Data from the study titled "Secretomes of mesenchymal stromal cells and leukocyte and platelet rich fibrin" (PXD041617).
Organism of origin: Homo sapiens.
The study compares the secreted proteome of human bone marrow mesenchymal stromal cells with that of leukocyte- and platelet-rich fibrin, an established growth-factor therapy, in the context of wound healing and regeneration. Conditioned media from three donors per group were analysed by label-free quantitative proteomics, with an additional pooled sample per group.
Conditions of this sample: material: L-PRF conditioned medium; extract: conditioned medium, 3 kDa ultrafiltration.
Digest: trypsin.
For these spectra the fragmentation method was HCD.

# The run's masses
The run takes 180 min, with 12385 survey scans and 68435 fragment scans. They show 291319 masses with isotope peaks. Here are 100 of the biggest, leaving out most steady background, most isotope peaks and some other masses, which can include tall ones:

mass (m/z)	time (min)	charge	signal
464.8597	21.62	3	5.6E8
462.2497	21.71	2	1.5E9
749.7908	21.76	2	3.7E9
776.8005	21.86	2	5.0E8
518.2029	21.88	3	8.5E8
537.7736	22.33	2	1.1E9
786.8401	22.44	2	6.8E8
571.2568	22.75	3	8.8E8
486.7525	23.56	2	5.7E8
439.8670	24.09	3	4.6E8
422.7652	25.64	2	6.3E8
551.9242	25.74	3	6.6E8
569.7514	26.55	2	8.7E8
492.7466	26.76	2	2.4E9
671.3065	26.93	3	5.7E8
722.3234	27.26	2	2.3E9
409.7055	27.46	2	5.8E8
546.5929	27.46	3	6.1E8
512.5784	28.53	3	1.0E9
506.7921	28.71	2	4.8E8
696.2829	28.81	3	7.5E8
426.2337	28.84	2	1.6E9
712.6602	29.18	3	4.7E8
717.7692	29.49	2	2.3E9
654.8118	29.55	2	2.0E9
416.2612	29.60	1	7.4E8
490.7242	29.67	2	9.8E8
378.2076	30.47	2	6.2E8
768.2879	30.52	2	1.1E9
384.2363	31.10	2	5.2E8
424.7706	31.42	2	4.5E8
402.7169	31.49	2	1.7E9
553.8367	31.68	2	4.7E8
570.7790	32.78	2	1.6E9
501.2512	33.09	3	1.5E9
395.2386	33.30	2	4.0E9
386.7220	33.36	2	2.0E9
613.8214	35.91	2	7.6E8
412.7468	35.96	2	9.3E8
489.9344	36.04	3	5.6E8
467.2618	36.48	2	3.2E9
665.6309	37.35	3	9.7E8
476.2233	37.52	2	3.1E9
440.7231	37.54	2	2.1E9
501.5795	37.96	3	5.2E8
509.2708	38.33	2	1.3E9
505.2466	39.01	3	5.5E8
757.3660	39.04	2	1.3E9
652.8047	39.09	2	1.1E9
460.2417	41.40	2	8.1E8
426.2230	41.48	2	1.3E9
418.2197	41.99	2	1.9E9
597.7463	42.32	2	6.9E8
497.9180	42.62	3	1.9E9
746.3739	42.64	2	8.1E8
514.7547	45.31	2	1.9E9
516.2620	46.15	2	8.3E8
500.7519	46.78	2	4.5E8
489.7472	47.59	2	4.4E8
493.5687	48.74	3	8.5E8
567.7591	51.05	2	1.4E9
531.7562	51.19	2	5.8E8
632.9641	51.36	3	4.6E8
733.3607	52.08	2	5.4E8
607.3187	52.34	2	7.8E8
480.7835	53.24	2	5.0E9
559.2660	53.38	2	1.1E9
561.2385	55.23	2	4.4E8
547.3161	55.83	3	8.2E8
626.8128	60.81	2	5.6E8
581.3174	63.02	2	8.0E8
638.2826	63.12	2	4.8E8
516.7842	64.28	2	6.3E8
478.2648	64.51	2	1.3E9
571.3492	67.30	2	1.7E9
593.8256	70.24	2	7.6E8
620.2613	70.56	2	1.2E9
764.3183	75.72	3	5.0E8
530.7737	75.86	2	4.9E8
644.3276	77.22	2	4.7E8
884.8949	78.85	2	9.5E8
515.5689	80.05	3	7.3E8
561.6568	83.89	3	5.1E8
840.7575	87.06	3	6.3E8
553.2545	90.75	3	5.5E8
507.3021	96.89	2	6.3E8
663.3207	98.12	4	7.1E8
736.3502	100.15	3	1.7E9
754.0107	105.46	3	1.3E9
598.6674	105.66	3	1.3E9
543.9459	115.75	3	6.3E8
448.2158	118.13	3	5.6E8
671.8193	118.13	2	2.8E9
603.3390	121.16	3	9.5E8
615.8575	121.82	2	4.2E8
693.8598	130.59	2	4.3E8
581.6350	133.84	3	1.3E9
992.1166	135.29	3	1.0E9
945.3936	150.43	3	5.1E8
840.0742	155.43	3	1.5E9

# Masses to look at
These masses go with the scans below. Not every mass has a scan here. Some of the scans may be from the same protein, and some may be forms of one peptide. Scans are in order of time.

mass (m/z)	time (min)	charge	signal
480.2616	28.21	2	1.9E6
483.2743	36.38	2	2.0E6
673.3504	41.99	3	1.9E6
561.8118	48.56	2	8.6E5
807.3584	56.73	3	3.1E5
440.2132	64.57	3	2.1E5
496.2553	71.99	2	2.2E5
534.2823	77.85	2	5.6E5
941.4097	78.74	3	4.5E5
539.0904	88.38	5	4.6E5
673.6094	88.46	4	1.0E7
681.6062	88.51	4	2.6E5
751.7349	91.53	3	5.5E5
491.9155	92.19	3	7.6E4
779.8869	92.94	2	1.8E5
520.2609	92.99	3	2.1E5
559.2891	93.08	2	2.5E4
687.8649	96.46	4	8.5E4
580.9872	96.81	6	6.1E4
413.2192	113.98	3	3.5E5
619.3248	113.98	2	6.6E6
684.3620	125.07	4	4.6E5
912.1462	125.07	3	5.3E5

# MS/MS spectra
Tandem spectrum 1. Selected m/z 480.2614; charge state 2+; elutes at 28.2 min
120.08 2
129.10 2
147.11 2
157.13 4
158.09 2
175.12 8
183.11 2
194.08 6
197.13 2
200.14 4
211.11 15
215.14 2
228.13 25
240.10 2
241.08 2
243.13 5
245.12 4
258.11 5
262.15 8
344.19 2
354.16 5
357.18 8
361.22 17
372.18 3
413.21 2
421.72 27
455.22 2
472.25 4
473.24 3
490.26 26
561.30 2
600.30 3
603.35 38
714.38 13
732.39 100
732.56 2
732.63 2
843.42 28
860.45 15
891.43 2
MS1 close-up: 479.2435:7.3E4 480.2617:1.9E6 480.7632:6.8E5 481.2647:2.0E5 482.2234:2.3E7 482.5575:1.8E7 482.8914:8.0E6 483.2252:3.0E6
Rank 1: VQEIEVSR
Match confidence: 0.99
Other contenders: nothing close
Peak annotations: y1 = 175.12; y2 = 262.15; y3 = 361.22; y4 = 490.26; y5 = 603.35; y6 = 732.39; y7 = 860.45; b2 = 228.13; b3 = 357.18; y1-NH3 = 158.09; y2-NH3 = 245.12; y3-NH3 = 344.19; y4-H2O = 472.25; y4-NH3 = 473.24; y6-H2O = 714.38; y7-NH3 = 843.42; y7-H2O++ = 421.72; b2-NH3 = 211.11; a2 = 200.14; internal EI-CO = 215.14; internal QE-H2O = 240.10; internal EI = 243.13; internal QE = 258.11

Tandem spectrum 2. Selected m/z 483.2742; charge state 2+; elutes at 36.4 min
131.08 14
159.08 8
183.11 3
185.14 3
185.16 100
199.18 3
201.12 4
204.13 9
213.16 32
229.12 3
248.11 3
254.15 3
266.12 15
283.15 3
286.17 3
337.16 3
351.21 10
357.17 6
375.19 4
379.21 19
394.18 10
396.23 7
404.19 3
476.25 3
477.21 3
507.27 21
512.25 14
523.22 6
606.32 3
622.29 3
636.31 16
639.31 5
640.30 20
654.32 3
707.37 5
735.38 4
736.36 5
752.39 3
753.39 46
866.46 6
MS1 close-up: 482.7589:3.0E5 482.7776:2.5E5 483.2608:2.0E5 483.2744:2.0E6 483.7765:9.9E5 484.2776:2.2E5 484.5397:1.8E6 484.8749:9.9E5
Rank 1: VILGAHQEV
Match confidence: 0.99
Other contenders: nothing close
Peak annotations: y3 = 375.19; y4 = 512.25; y6 = 640.30; y7 = 753.39; y8 = 866.46; b2 = 213.16; y2-H2O = 229.12; y3-H2O = 357.17; y4-NH3++ = 248.11; y6-H2O = 622.29; y7-H2O = 735.38; y7-NH3 = 736.36; b7-H2O++ = 351.21; a2 = 185.16; internal HQ = 266.12; internal AHQ = 337.16; internal LGAH = 379.21; internal GAHQ = 394.18

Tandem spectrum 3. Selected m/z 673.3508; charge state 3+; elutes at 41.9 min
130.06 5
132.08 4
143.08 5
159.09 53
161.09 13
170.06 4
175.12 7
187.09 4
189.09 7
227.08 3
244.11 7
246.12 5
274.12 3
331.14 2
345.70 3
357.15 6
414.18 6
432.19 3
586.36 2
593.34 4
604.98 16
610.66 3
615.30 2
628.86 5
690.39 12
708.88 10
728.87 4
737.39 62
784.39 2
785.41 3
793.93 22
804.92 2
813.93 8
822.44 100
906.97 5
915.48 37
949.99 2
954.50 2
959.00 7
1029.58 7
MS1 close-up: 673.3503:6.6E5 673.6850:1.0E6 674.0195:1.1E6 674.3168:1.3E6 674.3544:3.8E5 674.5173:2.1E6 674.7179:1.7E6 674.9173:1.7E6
Rank 1: TSWGLGC(+57.02)ARPNKPGVYVR
Match confidence: 0.99
Other contenders: nothing close
Peak annotations: y1 = 175.12; y5 = 593.34; y6 = 690.39; y6++ = 345.70; y9 = 1029.58; y11++ = 628.86; y12++ = 708.88; y13++ = 737.39; y14++ = 793.93; y15++ = 822.44; y16++ = 915.48; y16+++ = 610.66; y17++ = 959.00; b2 = 189.09; b4 = 432.19; y13-NH3++ = 728.87; y14-NH3++ = 785.41; y15-NH3++ = 813.93; y16-NH3++ = 906.97; y17-H2O++ = 949.99; b3-H2O = 357.15; b4-H2O = 414.18; a2 = 161.09; internal WG = 244.11; internal SW-CO = 246.12; internal SW = 274.12; internal SWG = 331.14; immonium W = 159.09

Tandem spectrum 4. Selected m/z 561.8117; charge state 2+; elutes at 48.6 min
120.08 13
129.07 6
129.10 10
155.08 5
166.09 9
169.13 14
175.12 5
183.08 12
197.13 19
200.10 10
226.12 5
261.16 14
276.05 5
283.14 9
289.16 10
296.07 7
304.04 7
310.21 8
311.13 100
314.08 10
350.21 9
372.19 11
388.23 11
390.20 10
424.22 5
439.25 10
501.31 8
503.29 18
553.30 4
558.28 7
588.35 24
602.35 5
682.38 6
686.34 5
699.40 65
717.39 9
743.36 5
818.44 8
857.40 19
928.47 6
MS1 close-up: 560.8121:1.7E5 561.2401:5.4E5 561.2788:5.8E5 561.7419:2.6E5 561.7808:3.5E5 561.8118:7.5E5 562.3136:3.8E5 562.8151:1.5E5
Rank 1: (-18.01)-EAQLPVIENK
Match confidence: 0.75
Other contenders: other (prob. 0.25)
Peak annotations: y2 = 261.16; y3 = 390.20; y4 = 503.29; y5 = 602.35; y6 = 699.40; y6++ = 350.21; b2 = 183.08; b3 = 311.13; b4 = 424.22; y1-H2O = 129.10; y3-H2O = 372.19; y6-NH3 = 682.38; a2 = 155.08; a3 = 283.14; precursor-NH3++ = 553.30; internal PV-CO = 169.13; internal PV = 197.13; internal AQ = 200.10; internal LPV = 310.21; internal PVIE = 439.25

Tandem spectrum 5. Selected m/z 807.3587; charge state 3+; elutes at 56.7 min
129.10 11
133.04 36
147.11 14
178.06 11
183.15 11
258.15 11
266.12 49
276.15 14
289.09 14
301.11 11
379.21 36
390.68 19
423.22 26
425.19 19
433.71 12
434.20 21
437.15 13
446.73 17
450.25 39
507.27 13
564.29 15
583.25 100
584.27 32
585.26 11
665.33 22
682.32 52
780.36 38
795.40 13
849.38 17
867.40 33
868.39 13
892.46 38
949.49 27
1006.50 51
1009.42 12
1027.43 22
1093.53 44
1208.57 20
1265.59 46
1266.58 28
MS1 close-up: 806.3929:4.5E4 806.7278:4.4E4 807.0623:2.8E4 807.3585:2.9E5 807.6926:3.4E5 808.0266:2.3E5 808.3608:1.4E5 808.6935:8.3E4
Rank 1: AGHLAGGTDSC(+57.02)QGDSGGPLVC(+57.02)FEK
Match confidence: 0.99
Other contenders: nothing close
Peak annotations: y1 = 147.11; y2 = 276.15; y3 = 423.22; y4 = 583.25; y5 = 682.32; y6 = 795.40; y7 = 892.46; y7++ = 446.73; y8 = 949.49; y9 = 1006.50; y10 = 1093.53; y11 = 1208.57; y12 = 1265.59; b3 = 266.12; b4 = 379.21; b5 = 450.25; b6 = 507.27; b7 = 564.29; b8 = 665.33; b9 = 780.36; b9++ = 390.68; b10 = 867.40; b10++ = 434.20; b11 = 1027.43; y1-H2O = 129.10; y2-H2O = 258.15; b10-H2O = 849.38; b10-H2O++ = 425.19; b11-H2O = 1009.42; internal C(+57.02)Q = 289.09; internal QGD = 301.11; internal C(+57.02)FE = 437.15; immonium C(cam) = 133.04

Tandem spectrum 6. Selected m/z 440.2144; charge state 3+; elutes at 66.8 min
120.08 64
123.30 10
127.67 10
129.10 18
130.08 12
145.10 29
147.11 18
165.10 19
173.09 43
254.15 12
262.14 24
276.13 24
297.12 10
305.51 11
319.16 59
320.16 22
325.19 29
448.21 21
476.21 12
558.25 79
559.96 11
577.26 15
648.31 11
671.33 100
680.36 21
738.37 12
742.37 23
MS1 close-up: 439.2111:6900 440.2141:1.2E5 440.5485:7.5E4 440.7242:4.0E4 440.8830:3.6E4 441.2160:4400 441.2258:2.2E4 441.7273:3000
Rank 1: TAFQEALD(-18.01)AAGDK
Match confidence: 0.85
Other contenders: other (prob. 0.15)
Peak annotations: y1 = 147.11; y2 = 262.14; y3 = 319.16; y6 = 558.25; y7 = 671.33; y8 = 742.37; b2 = 173.09; b3 = 320.16; b4 = 448.21; b5 = 577.26; y1-H2O = 129.10; y1-NH3 = 130.08; a2 = 145.10; internal FQ = 276.13; internal D(-18.01)AAG = 297.12; internal AFQE = 476.21; immonium F = 120.08

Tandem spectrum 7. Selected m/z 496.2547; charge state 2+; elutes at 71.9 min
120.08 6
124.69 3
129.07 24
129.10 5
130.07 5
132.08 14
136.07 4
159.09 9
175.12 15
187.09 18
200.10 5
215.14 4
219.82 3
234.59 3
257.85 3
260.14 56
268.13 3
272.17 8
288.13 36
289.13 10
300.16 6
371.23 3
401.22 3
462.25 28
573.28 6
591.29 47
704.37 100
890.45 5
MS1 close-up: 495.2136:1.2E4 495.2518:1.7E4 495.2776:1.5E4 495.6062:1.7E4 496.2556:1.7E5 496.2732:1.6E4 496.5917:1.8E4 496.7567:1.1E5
Rank 1: TWIEGVMR
Match confidence: 0.99
Other contenders: nothing close
Peak annotations: y1 = 175.12; y4 = 462.25; y5 = 591.29; y6 = 704.37; y7 = 890.45; b2 = 288.13; b3 = 401.22; y2-NH3 = 289.13; y5-H2O = 573.28; a2 = 260.14; internal IEG = 300.16; immonium W = 159.09

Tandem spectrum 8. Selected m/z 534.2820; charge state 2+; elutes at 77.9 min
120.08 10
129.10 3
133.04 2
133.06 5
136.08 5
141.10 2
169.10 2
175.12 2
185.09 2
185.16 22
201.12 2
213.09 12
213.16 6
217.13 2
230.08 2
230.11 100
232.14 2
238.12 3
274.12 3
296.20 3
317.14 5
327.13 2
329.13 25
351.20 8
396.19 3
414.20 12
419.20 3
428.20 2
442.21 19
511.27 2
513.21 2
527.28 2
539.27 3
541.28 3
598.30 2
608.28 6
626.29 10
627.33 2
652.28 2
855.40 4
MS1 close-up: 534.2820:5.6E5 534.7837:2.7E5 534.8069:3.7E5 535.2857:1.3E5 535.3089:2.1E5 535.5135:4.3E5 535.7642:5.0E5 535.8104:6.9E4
Rank 1: VIPAC(+57.02)LPSPN
Match confidence: 0.99
Other contenders: nothing close
Peak annotations: y1 = 133.06; y2 = 230.11; y3 = 317.14; y5 = 527.28; y8 = 855.40; b2 = 213.16; b5 = 541.28; y2-NH3 = 213.09; y4-H2O = 396.19; a2 = 185.16; internal PA-CO = 141.10; internal PA = 169.10; internal PS = 185.09; internal C(+57.02)L = 274.12; internal PAC(+57.02) = 329.13; internal IPAC(+57.02) = 442.21; internal PAC(+57.02)LP = 539.27; internal PAC(+57.02)LPS = 626.29; immonium C(cam) = 133.04

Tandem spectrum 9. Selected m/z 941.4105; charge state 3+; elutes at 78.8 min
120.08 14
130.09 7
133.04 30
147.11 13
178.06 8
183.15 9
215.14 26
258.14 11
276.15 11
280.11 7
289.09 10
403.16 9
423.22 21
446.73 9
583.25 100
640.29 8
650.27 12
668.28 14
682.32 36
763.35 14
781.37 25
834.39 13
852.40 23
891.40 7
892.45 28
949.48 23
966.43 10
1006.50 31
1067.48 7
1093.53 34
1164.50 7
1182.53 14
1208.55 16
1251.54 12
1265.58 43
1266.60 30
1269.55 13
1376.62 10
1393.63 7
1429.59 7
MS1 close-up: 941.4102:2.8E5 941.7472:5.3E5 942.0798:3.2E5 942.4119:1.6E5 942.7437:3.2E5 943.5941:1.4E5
Relative to scan 5, the neutral mass is about 402.16 Da heavier. Shared peaks include that scan's y5, y7, y7++, y8, y9, y10, y11 and y12. Moved by the same mass: that scan's b3 to 668.28 (b6 here), b4 to 781.37 (b7 here), b5 to 852.40 (b8 here), b7 to 966.43 (b10 here), b8 to 1067.48 (b11 here).
Rank 1: ELC(+57.02)AGHLAGGTDSC(+57.02)QGDSGGPLVC(+57.02)FEK
Match confidence: 0.99
Other contenders: nothing close
Peak annotations: y1 = 147.11; y2 = 276.15; y3 = 423.22; y4 = 583.25; y5 = 682.32; y7 = 892.45; y7++ = 446.73; y8 = 949.48; y9 = 1006.50; y10 = 1093.53; y11 = 1208.55; y12 = 1265.58; y13 = 1393.63; b3 = 403.16; b6 = 668.28; b7 = 781.37; b8 = 852.40; b10 = 966.43; b11 = 1067.48; b12 = 1182.53; b13 = 1269.55; b14 = 1429.59; y1-NH3 = 130.09; y2-H2O = 258.14; y13-NH3 = 1376.62; b6-H2O = 650.27; b7-H2O = 763.35; b8-H2O = 834.39; b9-H2O = 891.40; b12-H2O = 1164.50; b13-H2O = 1251.54; a2 = 215.14; a6 = 640.29; internal C(+57.02)Q = 289.09; immonium F = 120.08; immonium C(cam) = 133.04

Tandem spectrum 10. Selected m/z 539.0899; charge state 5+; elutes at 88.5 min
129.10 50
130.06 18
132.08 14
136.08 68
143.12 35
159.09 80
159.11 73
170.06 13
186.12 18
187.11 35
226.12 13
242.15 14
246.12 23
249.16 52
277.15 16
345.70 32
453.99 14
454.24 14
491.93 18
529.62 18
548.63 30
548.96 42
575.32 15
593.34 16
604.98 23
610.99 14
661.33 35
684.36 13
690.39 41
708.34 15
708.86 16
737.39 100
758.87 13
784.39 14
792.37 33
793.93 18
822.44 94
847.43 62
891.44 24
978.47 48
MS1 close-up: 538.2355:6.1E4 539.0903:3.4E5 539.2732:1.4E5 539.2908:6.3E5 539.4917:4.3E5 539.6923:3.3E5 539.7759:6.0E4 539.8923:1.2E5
Against scan 3, this peptide measures about 673.38 Da heavier. The peaks in common include scan 3's y5, y6, y6++, y13++, y14++ and y15++.
Rank 1: YILQGVTSWGLGC(+57.02)ARPNKPGVYVR
Match confidence: 0.90
Other contenders: nothing close
Peak annotations: y5 = 593.34; y6 = 690.39; y6++ = 345.70; y13++ = 737.39; y13+++ = 491.93; y14++ = 793.93; y14+++ = 529.62; y15++ = 822.44; y15+++ = 548.63; b2 = 277.15; b5 = 575.32; a2 = 249.16; internal LQ = 242.15; immonium Y = 136.08; immonium W = 159.09; y15+++ isotope = 548.96

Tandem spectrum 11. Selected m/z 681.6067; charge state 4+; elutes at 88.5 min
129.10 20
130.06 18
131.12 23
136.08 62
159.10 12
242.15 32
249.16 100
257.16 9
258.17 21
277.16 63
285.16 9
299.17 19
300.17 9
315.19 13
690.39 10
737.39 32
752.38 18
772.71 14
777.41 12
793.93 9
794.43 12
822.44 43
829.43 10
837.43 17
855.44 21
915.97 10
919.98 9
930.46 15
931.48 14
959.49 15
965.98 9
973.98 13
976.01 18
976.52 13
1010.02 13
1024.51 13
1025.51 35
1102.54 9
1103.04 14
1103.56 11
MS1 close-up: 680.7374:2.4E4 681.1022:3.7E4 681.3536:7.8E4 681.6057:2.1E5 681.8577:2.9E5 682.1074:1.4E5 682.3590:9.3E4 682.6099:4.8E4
Rank 1: YILQGVTSW(+31.99)GLGC(+57.02)ARPNKPGVYVR
Match confidence: 0.40
Other contenders: other (prob. 0.60)
Peak annotations: y6 = 690.39; y13++ = 737.39; y14++ = 793.93; y15++ = 822.44; y16++ = 931.48; y18++ = 1025.51; y20++ = 1103.56; b2 = 277.16; y2-NH3 = 257.16; y17-H2O++ = 965.98; a2 = 249.16; internal LQ = 242.15; internal QGV = 285.16; internal LQG = 299.17; immonium Y = 136.08; y14++ isotope = 794.43

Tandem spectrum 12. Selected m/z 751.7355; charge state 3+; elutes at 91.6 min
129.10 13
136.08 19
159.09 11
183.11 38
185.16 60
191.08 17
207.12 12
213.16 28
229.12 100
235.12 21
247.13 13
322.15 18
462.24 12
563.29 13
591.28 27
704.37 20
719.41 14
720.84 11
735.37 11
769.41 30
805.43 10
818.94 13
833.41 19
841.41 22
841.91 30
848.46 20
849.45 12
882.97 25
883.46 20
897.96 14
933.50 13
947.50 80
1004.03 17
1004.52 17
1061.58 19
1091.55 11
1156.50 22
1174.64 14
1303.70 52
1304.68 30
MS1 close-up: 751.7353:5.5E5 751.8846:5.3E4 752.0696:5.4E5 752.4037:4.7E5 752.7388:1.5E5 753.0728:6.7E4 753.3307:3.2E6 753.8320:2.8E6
Rank 1: VILGAHQEVNLEPHVQEIEV
Match confidence: 0.99
Other contenders: nothing close
Peak annotations: y2 = 247.13; b2 = 213.16; b7 = 719.41; b8 = 848.46; b10 = 1061.58; b11 = 1174.64; b12 = 1303.70; b14++ = 769.41; b15++ = 818.94; b16++ = 882.97; b17++ = 947.50; b18++ = 1004.03; y2-H2O = 229.12; a2 = 185.16; internal PH-CO = 207.12; internal PH = 235.12; internal PHVQ = 462.24

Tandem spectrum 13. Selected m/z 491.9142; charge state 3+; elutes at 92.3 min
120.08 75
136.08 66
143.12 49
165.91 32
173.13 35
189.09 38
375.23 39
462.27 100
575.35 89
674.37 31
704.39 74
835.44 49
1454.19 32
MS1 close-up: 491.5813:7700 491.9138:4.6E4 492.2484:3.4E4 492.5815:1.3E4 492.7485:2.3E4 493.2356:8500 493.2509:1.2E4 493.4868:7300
Rank 1: STSTVYMELSSLR
Match confidence: 0.99
Other contenders: nothing close
Peak annotations: y3 = 375.23; y4 = 462.27; y5 = 575.35; y6 = 704.39; y7 = 835.44; b2 = 189.09; immonium Y = 136.08

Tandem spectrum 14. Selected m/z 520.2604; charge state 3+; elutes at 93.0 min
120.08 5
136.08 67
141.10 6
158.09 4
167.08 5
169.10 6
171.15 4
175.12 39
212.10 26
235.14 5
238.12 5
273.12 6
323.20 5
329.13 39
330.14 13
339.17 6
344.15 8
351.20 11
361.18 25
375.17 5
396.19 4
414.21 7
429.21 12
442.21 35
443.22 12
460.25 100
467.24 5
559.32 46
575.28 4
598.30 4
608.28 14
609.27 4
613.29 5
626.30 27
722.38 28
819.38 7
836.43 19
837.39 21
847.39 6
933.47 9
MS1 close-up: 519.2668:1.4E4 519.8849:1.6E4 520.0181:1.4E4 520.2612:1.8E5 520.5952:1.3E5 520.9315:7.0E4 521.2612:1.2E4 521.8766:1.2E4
Rank 1: PAC(+57.02)LPSPNYVVADR
Match confidence: 0.99
Other contenders: nothing close
Peak annotations: y1 = 175.12; y3 = 361.18; y4 = 460.25; y5 = 559.32; y6 = 722.38; y7 = 836.43; y8 = 933.47; y8++ = 467.24; b2 = 169.10; b3 = 329.13; b4 = 442.21; b6 = 626.30; b8 = 837.39; y1-NH3 = 158.09; y2-NH3 = 273.12; y3-NH3 = 344.15; y4-NH3 = 443.22; b6-H2O = 608.28; b8-H2O = 819.38; a2 = 141.10; a4 = 414.21; a6 = 598.30; internal PN = 212.10; internal PNY = 375.17; internal PSPN = 396.19; immonium Y = 136.08

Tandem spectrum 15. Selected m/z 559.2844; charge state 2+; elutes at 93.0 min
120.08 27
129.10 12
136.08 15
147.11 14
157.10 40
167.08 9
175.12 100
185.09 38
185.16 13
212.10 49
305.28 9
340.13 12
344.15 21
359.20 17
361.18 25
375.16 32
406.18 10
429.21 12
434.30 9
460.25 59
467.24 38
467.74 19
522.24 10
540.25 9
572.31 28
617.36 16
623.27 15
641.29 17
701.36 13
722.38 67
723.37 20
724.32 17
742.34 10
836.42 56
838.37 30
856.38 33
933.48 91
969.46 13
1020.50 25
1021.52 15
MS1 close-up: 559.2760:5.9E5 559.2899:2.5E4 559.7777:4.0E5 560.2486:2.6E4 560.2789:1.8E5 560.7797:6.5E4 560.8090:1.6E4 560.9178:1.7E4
Against scan 14, this peptide measures about 441.21 Da lighter. The peaks in common include scan 14's y1, y3, y4, y6, y7, y8 and y8++. Moved by the same mass: that scan's b6 to 185.09 (b2 here).
Rank 1: PSPNYVVADR
Match confidence: 0.99
Other contenders: nothing close
Peak annotations: y1 = 175.12; y3 = 361.18; y4 = 460.25; y6 = 722.38; y7 = 836.42; y8 = 933.48; y8++ = 467.24; y9 = 1020.50; b2 = 185.09; y3-NH3 = 344.15; b2-H2O = 167.08; b6-NH3 = 641.29; a2 = 157.10; internal PN = 212.10; internal PNY = 375.16; immonium Y = 136.08

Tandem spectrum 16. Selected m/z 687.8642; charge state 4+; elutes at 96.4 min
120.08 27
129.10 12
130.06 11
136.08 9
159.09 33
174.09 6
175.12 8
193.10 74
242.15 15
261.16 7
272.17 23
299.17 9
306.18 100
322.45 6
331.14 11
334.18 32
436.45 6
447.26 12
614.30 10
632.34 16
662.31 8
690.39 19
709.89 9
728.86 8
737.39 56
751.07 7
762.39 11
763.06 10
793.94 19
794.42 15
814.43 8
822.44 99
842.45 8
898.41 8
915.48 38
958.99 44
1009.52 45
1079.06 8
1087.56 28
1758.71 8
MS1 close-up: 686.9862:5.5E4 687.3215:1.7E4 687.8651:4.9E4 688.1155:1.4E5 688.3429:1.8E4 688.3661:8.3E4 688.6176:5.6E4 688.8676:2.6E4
Compared with scan 10, this peptide measures about 57.01 Da heavier. Shared peaks include scan 10's y6, y13++, y14++ and y15++. Moved by the same mass: that scan's b2 to 334.18, b5 to 632.34.
Rank 1: (+57.02)-YILQGVTSWGLGC(+57.02)ARPNKPGVYVR
Match confidence: 0.70
Other contenders: other (prob. 0.30)
Peak annotations: y1 = 175.12; y6 = 690.39; y13++ = 737.39; y14++ = 793.94; y15++ = 822.44; y16++ = 915.48; y17++ = 958.99; y18++ = 1009.52; y20++ = 1087.56; b2 = 334.18; b3 = 447.26; b5 = 632.34; y20-NH3++ = 1079.06; a1 = 193.10; a2 = 306.18; internal LQ = 242.15; internal LQG = 299.17; internal SWG = 331.14; immonium Y = 136.08; immonium W = 159.09

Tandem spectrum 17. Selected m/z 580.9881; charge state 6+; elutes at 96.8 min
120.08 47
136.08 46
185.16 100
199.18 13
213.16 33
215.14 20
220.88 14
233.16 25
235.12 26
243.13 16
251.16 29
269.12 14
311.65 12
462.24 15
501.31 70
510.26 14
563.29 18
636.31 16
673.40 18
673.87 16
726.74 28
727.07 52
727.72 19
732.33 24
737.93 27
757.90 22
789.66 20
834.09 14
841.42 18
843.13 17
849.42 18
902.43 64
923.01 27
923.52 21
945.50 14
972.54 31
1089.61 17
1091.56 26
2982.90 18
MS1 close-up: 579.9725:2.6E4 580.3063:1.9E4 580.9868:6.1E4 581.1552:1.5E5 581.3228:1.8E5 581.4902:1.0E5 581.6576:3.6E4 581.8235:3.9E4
Rank 1: VILGAHQEVNLEPHVQEIEVSRLFLEPTRK
Match confidence: 0.60
Other contenders: other (prob. 0.40)
Peak annotations: y4 = 501.31; y4++ = 251.16; y11++ = 673.40; y12++ = 737.93; y15++ = 923.01; y16++ = 972.54; y18++ = 1089.61; y18+++ = 726.74; b2 = 213.16; a2 = 185.16; internal LE-CO = 215.14; internal PH = 235.12; internal LE = 243.13; immonium F = 120.08; y18+++ isotope = 727.07

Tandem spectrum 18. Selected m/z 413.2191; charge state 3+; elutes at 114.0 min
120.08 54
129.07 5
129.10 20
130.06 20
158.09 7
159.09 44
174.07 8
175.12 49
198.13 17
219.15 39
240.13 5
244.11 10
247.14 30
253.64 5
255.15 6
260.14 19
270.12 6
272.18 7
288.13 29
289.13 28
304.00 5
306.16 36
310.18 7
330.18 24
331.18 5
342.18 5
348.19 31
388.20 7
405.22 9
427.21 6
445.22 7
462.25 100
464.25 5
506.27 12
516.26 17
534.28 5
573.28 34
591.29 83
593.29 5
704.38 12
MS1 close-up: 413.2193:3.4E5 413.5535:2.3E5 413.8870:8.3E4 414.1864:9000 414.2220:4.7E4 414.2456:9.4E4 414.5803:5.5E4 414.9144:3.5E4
Relative to scan 7, the neutral mass is about 246.14 Da heavier. Recurring here: scan 7's y1, y4, y5 and y6.
Rank 1: FVTWIEGVMR
Match confidence: 0.99
Other contenders: nothing close
Peak annotations: y1 = 175.12; y2 = 306.16; y3 = 405.22; y4 = 462.25; y5 = 591.29; y6 = 704.38; b2 = 247.14; b3 = 348.19; y1-NH3 = 158.09; y2-NH3 = 289.13; y3-NH3 = 388.20; y4-NH3 = 445.22; y5-H2O = 573.28; b3-H2O = 330.18; b4-H2O = 516.26; a2 = 219.15; internal TW-CO = 260.14; internal TW-H2O = 270.12; internal TW = 288.13; immonium F = 120.08; immonium W = 159.09

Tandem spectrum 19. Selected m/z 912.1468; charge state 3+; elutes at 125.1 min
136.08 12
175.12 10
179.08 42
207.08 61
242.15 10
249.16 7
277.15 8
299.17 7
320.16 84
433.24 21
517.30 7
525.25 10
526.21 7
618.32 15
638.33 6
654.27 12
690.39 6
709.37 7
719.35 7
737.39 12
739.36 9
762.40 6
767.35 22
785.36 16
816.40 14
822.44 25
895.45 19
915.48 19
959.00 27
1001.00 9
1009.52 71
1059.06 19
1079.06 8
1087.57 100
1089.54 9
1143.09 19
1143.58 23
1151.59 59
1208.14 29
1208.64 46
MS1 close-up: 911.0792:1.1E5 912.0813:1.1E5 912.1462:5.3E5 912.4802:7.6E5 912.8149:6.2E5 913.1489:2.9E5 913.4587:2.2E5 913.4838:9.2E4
Relative to scan 10, this peptide measures about 43.01 Da heavier. Recurring here: scan 10's y6, y13++ and y15++. Moved by the same mass: scan 10's b2 to 320.16, b5 to 618.32.
Rank 1: (+43.01)-YILQGVTSWGLGC(+57.02)ARPNKPGVYVR
Match confidence: 0.90
Other contenders: nothing close
Peak annotations: y1 = 175.12; y6 = 690.39; y13++ = 737.39; y15++ = 822.44; y16++ = 915.48; y17++ = 959.00; y18++ = 1009.52; y19++ = 1059.06; y20++ = 1087.57; y21++ = 1151.59; y22++ = 1208.14; b1 = 207.08; b2 = 320.16; b3 = 433.24; b5 = 618.32; y18-NH3++ = 1001.00; a1 = 179.08; internal LQ = 242.15; internal LQG = 299.17; immonium Y = 136.08; y22++ isotope = 1208.64

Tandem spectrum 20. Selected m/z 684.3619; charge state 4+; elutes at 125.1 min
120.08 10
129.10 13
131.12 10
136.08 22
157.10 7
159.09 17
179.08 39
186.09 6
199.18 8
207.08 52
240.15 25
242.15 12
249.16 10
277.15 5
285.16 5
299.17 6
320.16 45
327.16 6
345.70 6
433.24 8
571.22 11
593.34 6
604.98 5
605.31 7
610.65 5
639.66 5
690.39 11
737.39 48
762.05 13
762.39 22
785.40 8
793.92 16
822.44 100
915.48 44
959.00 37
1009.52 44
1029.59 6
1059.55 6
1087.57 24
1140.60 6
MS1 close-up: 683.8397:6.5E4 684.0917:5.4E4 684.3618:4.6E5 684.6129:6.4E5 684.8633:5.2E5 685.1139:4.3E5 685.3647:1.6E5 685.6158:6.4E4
The same neutral mass as scan 19, at another charge and at about the same time. The peaks in common include scan 19's b3, y6, y13++, y15++, y16++, y17++, y18++ and y20++.
Rank 1: (+43.01)-YILQGVTSWGLGC(+57.02)ARPNKPGVYVR
Match confidence: 0.85
Other contenders: other (prob. 0.15)
Peak annotations: y5 = 593.34; y6 = 690.39; y6++ = 345.70; y9 = 1029.59; y13++ = 737.39; y14++ = 793.92; y15++ = 822.44; y16++ = 915.48; y16+++ = 610.65; y17++ = 959.00; y17+++ = 639.66; y18++ = 1009.52; y20++ = 1087.57; b1 = 207.08; b2 = 320.16; b3 = 433.24; a1 = 179.08; internal GV-CO = 129.10; internal GV = 157.10; internal QG = 186.09; internal LQ = 242.15; internal QGV = 285.16; internal LQG = 299.17; immonium Y = 136.08; immonium W = 159.09

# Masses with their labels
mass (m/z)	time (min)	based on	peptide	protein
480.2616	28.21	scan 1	VQEIEVSR	PLG (or a close relative)
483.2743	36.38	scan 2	VILGAHQEV	PLG (or a close relative)
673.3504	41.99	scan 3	TSWGLGC(+57.02)ARPNKPGVYVR	PLG
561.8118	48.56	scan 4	(-18.01)-EAQLPVIENK (uncertain)	PLG, if the peptide is right
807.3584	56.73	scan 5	AGHLAGGTDSC(+57.02)QGDSGGPLVC(+57.02)FEK	PLG
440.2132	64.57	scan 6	TAFQEALD(-18.01)AAGDK	TXN
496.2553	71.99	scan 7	TWIEGVMR	PLG
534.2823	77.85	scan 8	VIPAC(+57.02)LPSPN	PLG
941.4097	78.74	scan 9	ELC(+57.02)AGHLAGGTDSC(+57.02)QGDSGGPLVC(+57.02)FEK	PLG
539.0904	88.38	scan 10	YILQGVTSWGLGC(+57.02)ARPNKPGVYVR	PLG
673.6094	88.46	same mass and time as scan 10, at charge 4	YILQGVTSWGLGC(+57.02)ARPNKPGVYVR	PLG
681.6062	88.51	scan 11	YILQGVTSW(+31.99)GLGC(+57.02)ARPNKPGVYVR (only a guess)	PLG, if the peptide is right
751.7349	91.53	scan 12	VILGAHQEVNLEPHVQEIEV	PLG
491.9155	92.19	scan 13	STSTVYMELSSLR	IGHV1-46
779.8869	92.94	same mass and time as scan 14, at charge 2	PAC(+57.02)LPSPNYVVADR	PLG
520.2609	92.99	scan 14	PAC(+57.02)LPSPNYVVADR	PLG
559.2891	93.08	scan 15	PSPNYVVADR	PLG
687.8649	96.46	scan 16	(+57.02)-YILQGVTSWGLGC(+57.02)ARPNKPGVYVR (uncertain)	PLG, if the peptide is right
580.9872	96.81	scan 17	VILGAHQEVNLEPHVQEIEVSRLFLEPTRK (uncertain)	PLG, if the peptide is right
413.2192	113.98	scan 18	FVTWIEGVMR	PLG
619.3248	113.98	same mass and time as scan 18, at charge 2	FVTWIEGVMR	PLG
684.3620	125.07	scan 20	(+43.01)-YILQGVTSWGLGC(+57.02)ARPNKPGVYVR	PLG
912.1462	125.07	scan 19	(+43.01)-YILQGVTSWGLGC(+57.02)ARPNKPGVYVR	PLG

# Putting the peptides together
- Scans 1, 2, 3, 5, 7, 8, 9, 10, 12, 14, 15, 18, 19 and 20: 12 peptides of Plasminogen (PLG, P00747). These scans cover residues 635-656, 681-696, 743-769, 772-795 and 799-808 of its 810 residues. 2 of the peptides could also come from a close relative. Scans 4, 11, 16 and 17 may belong here too.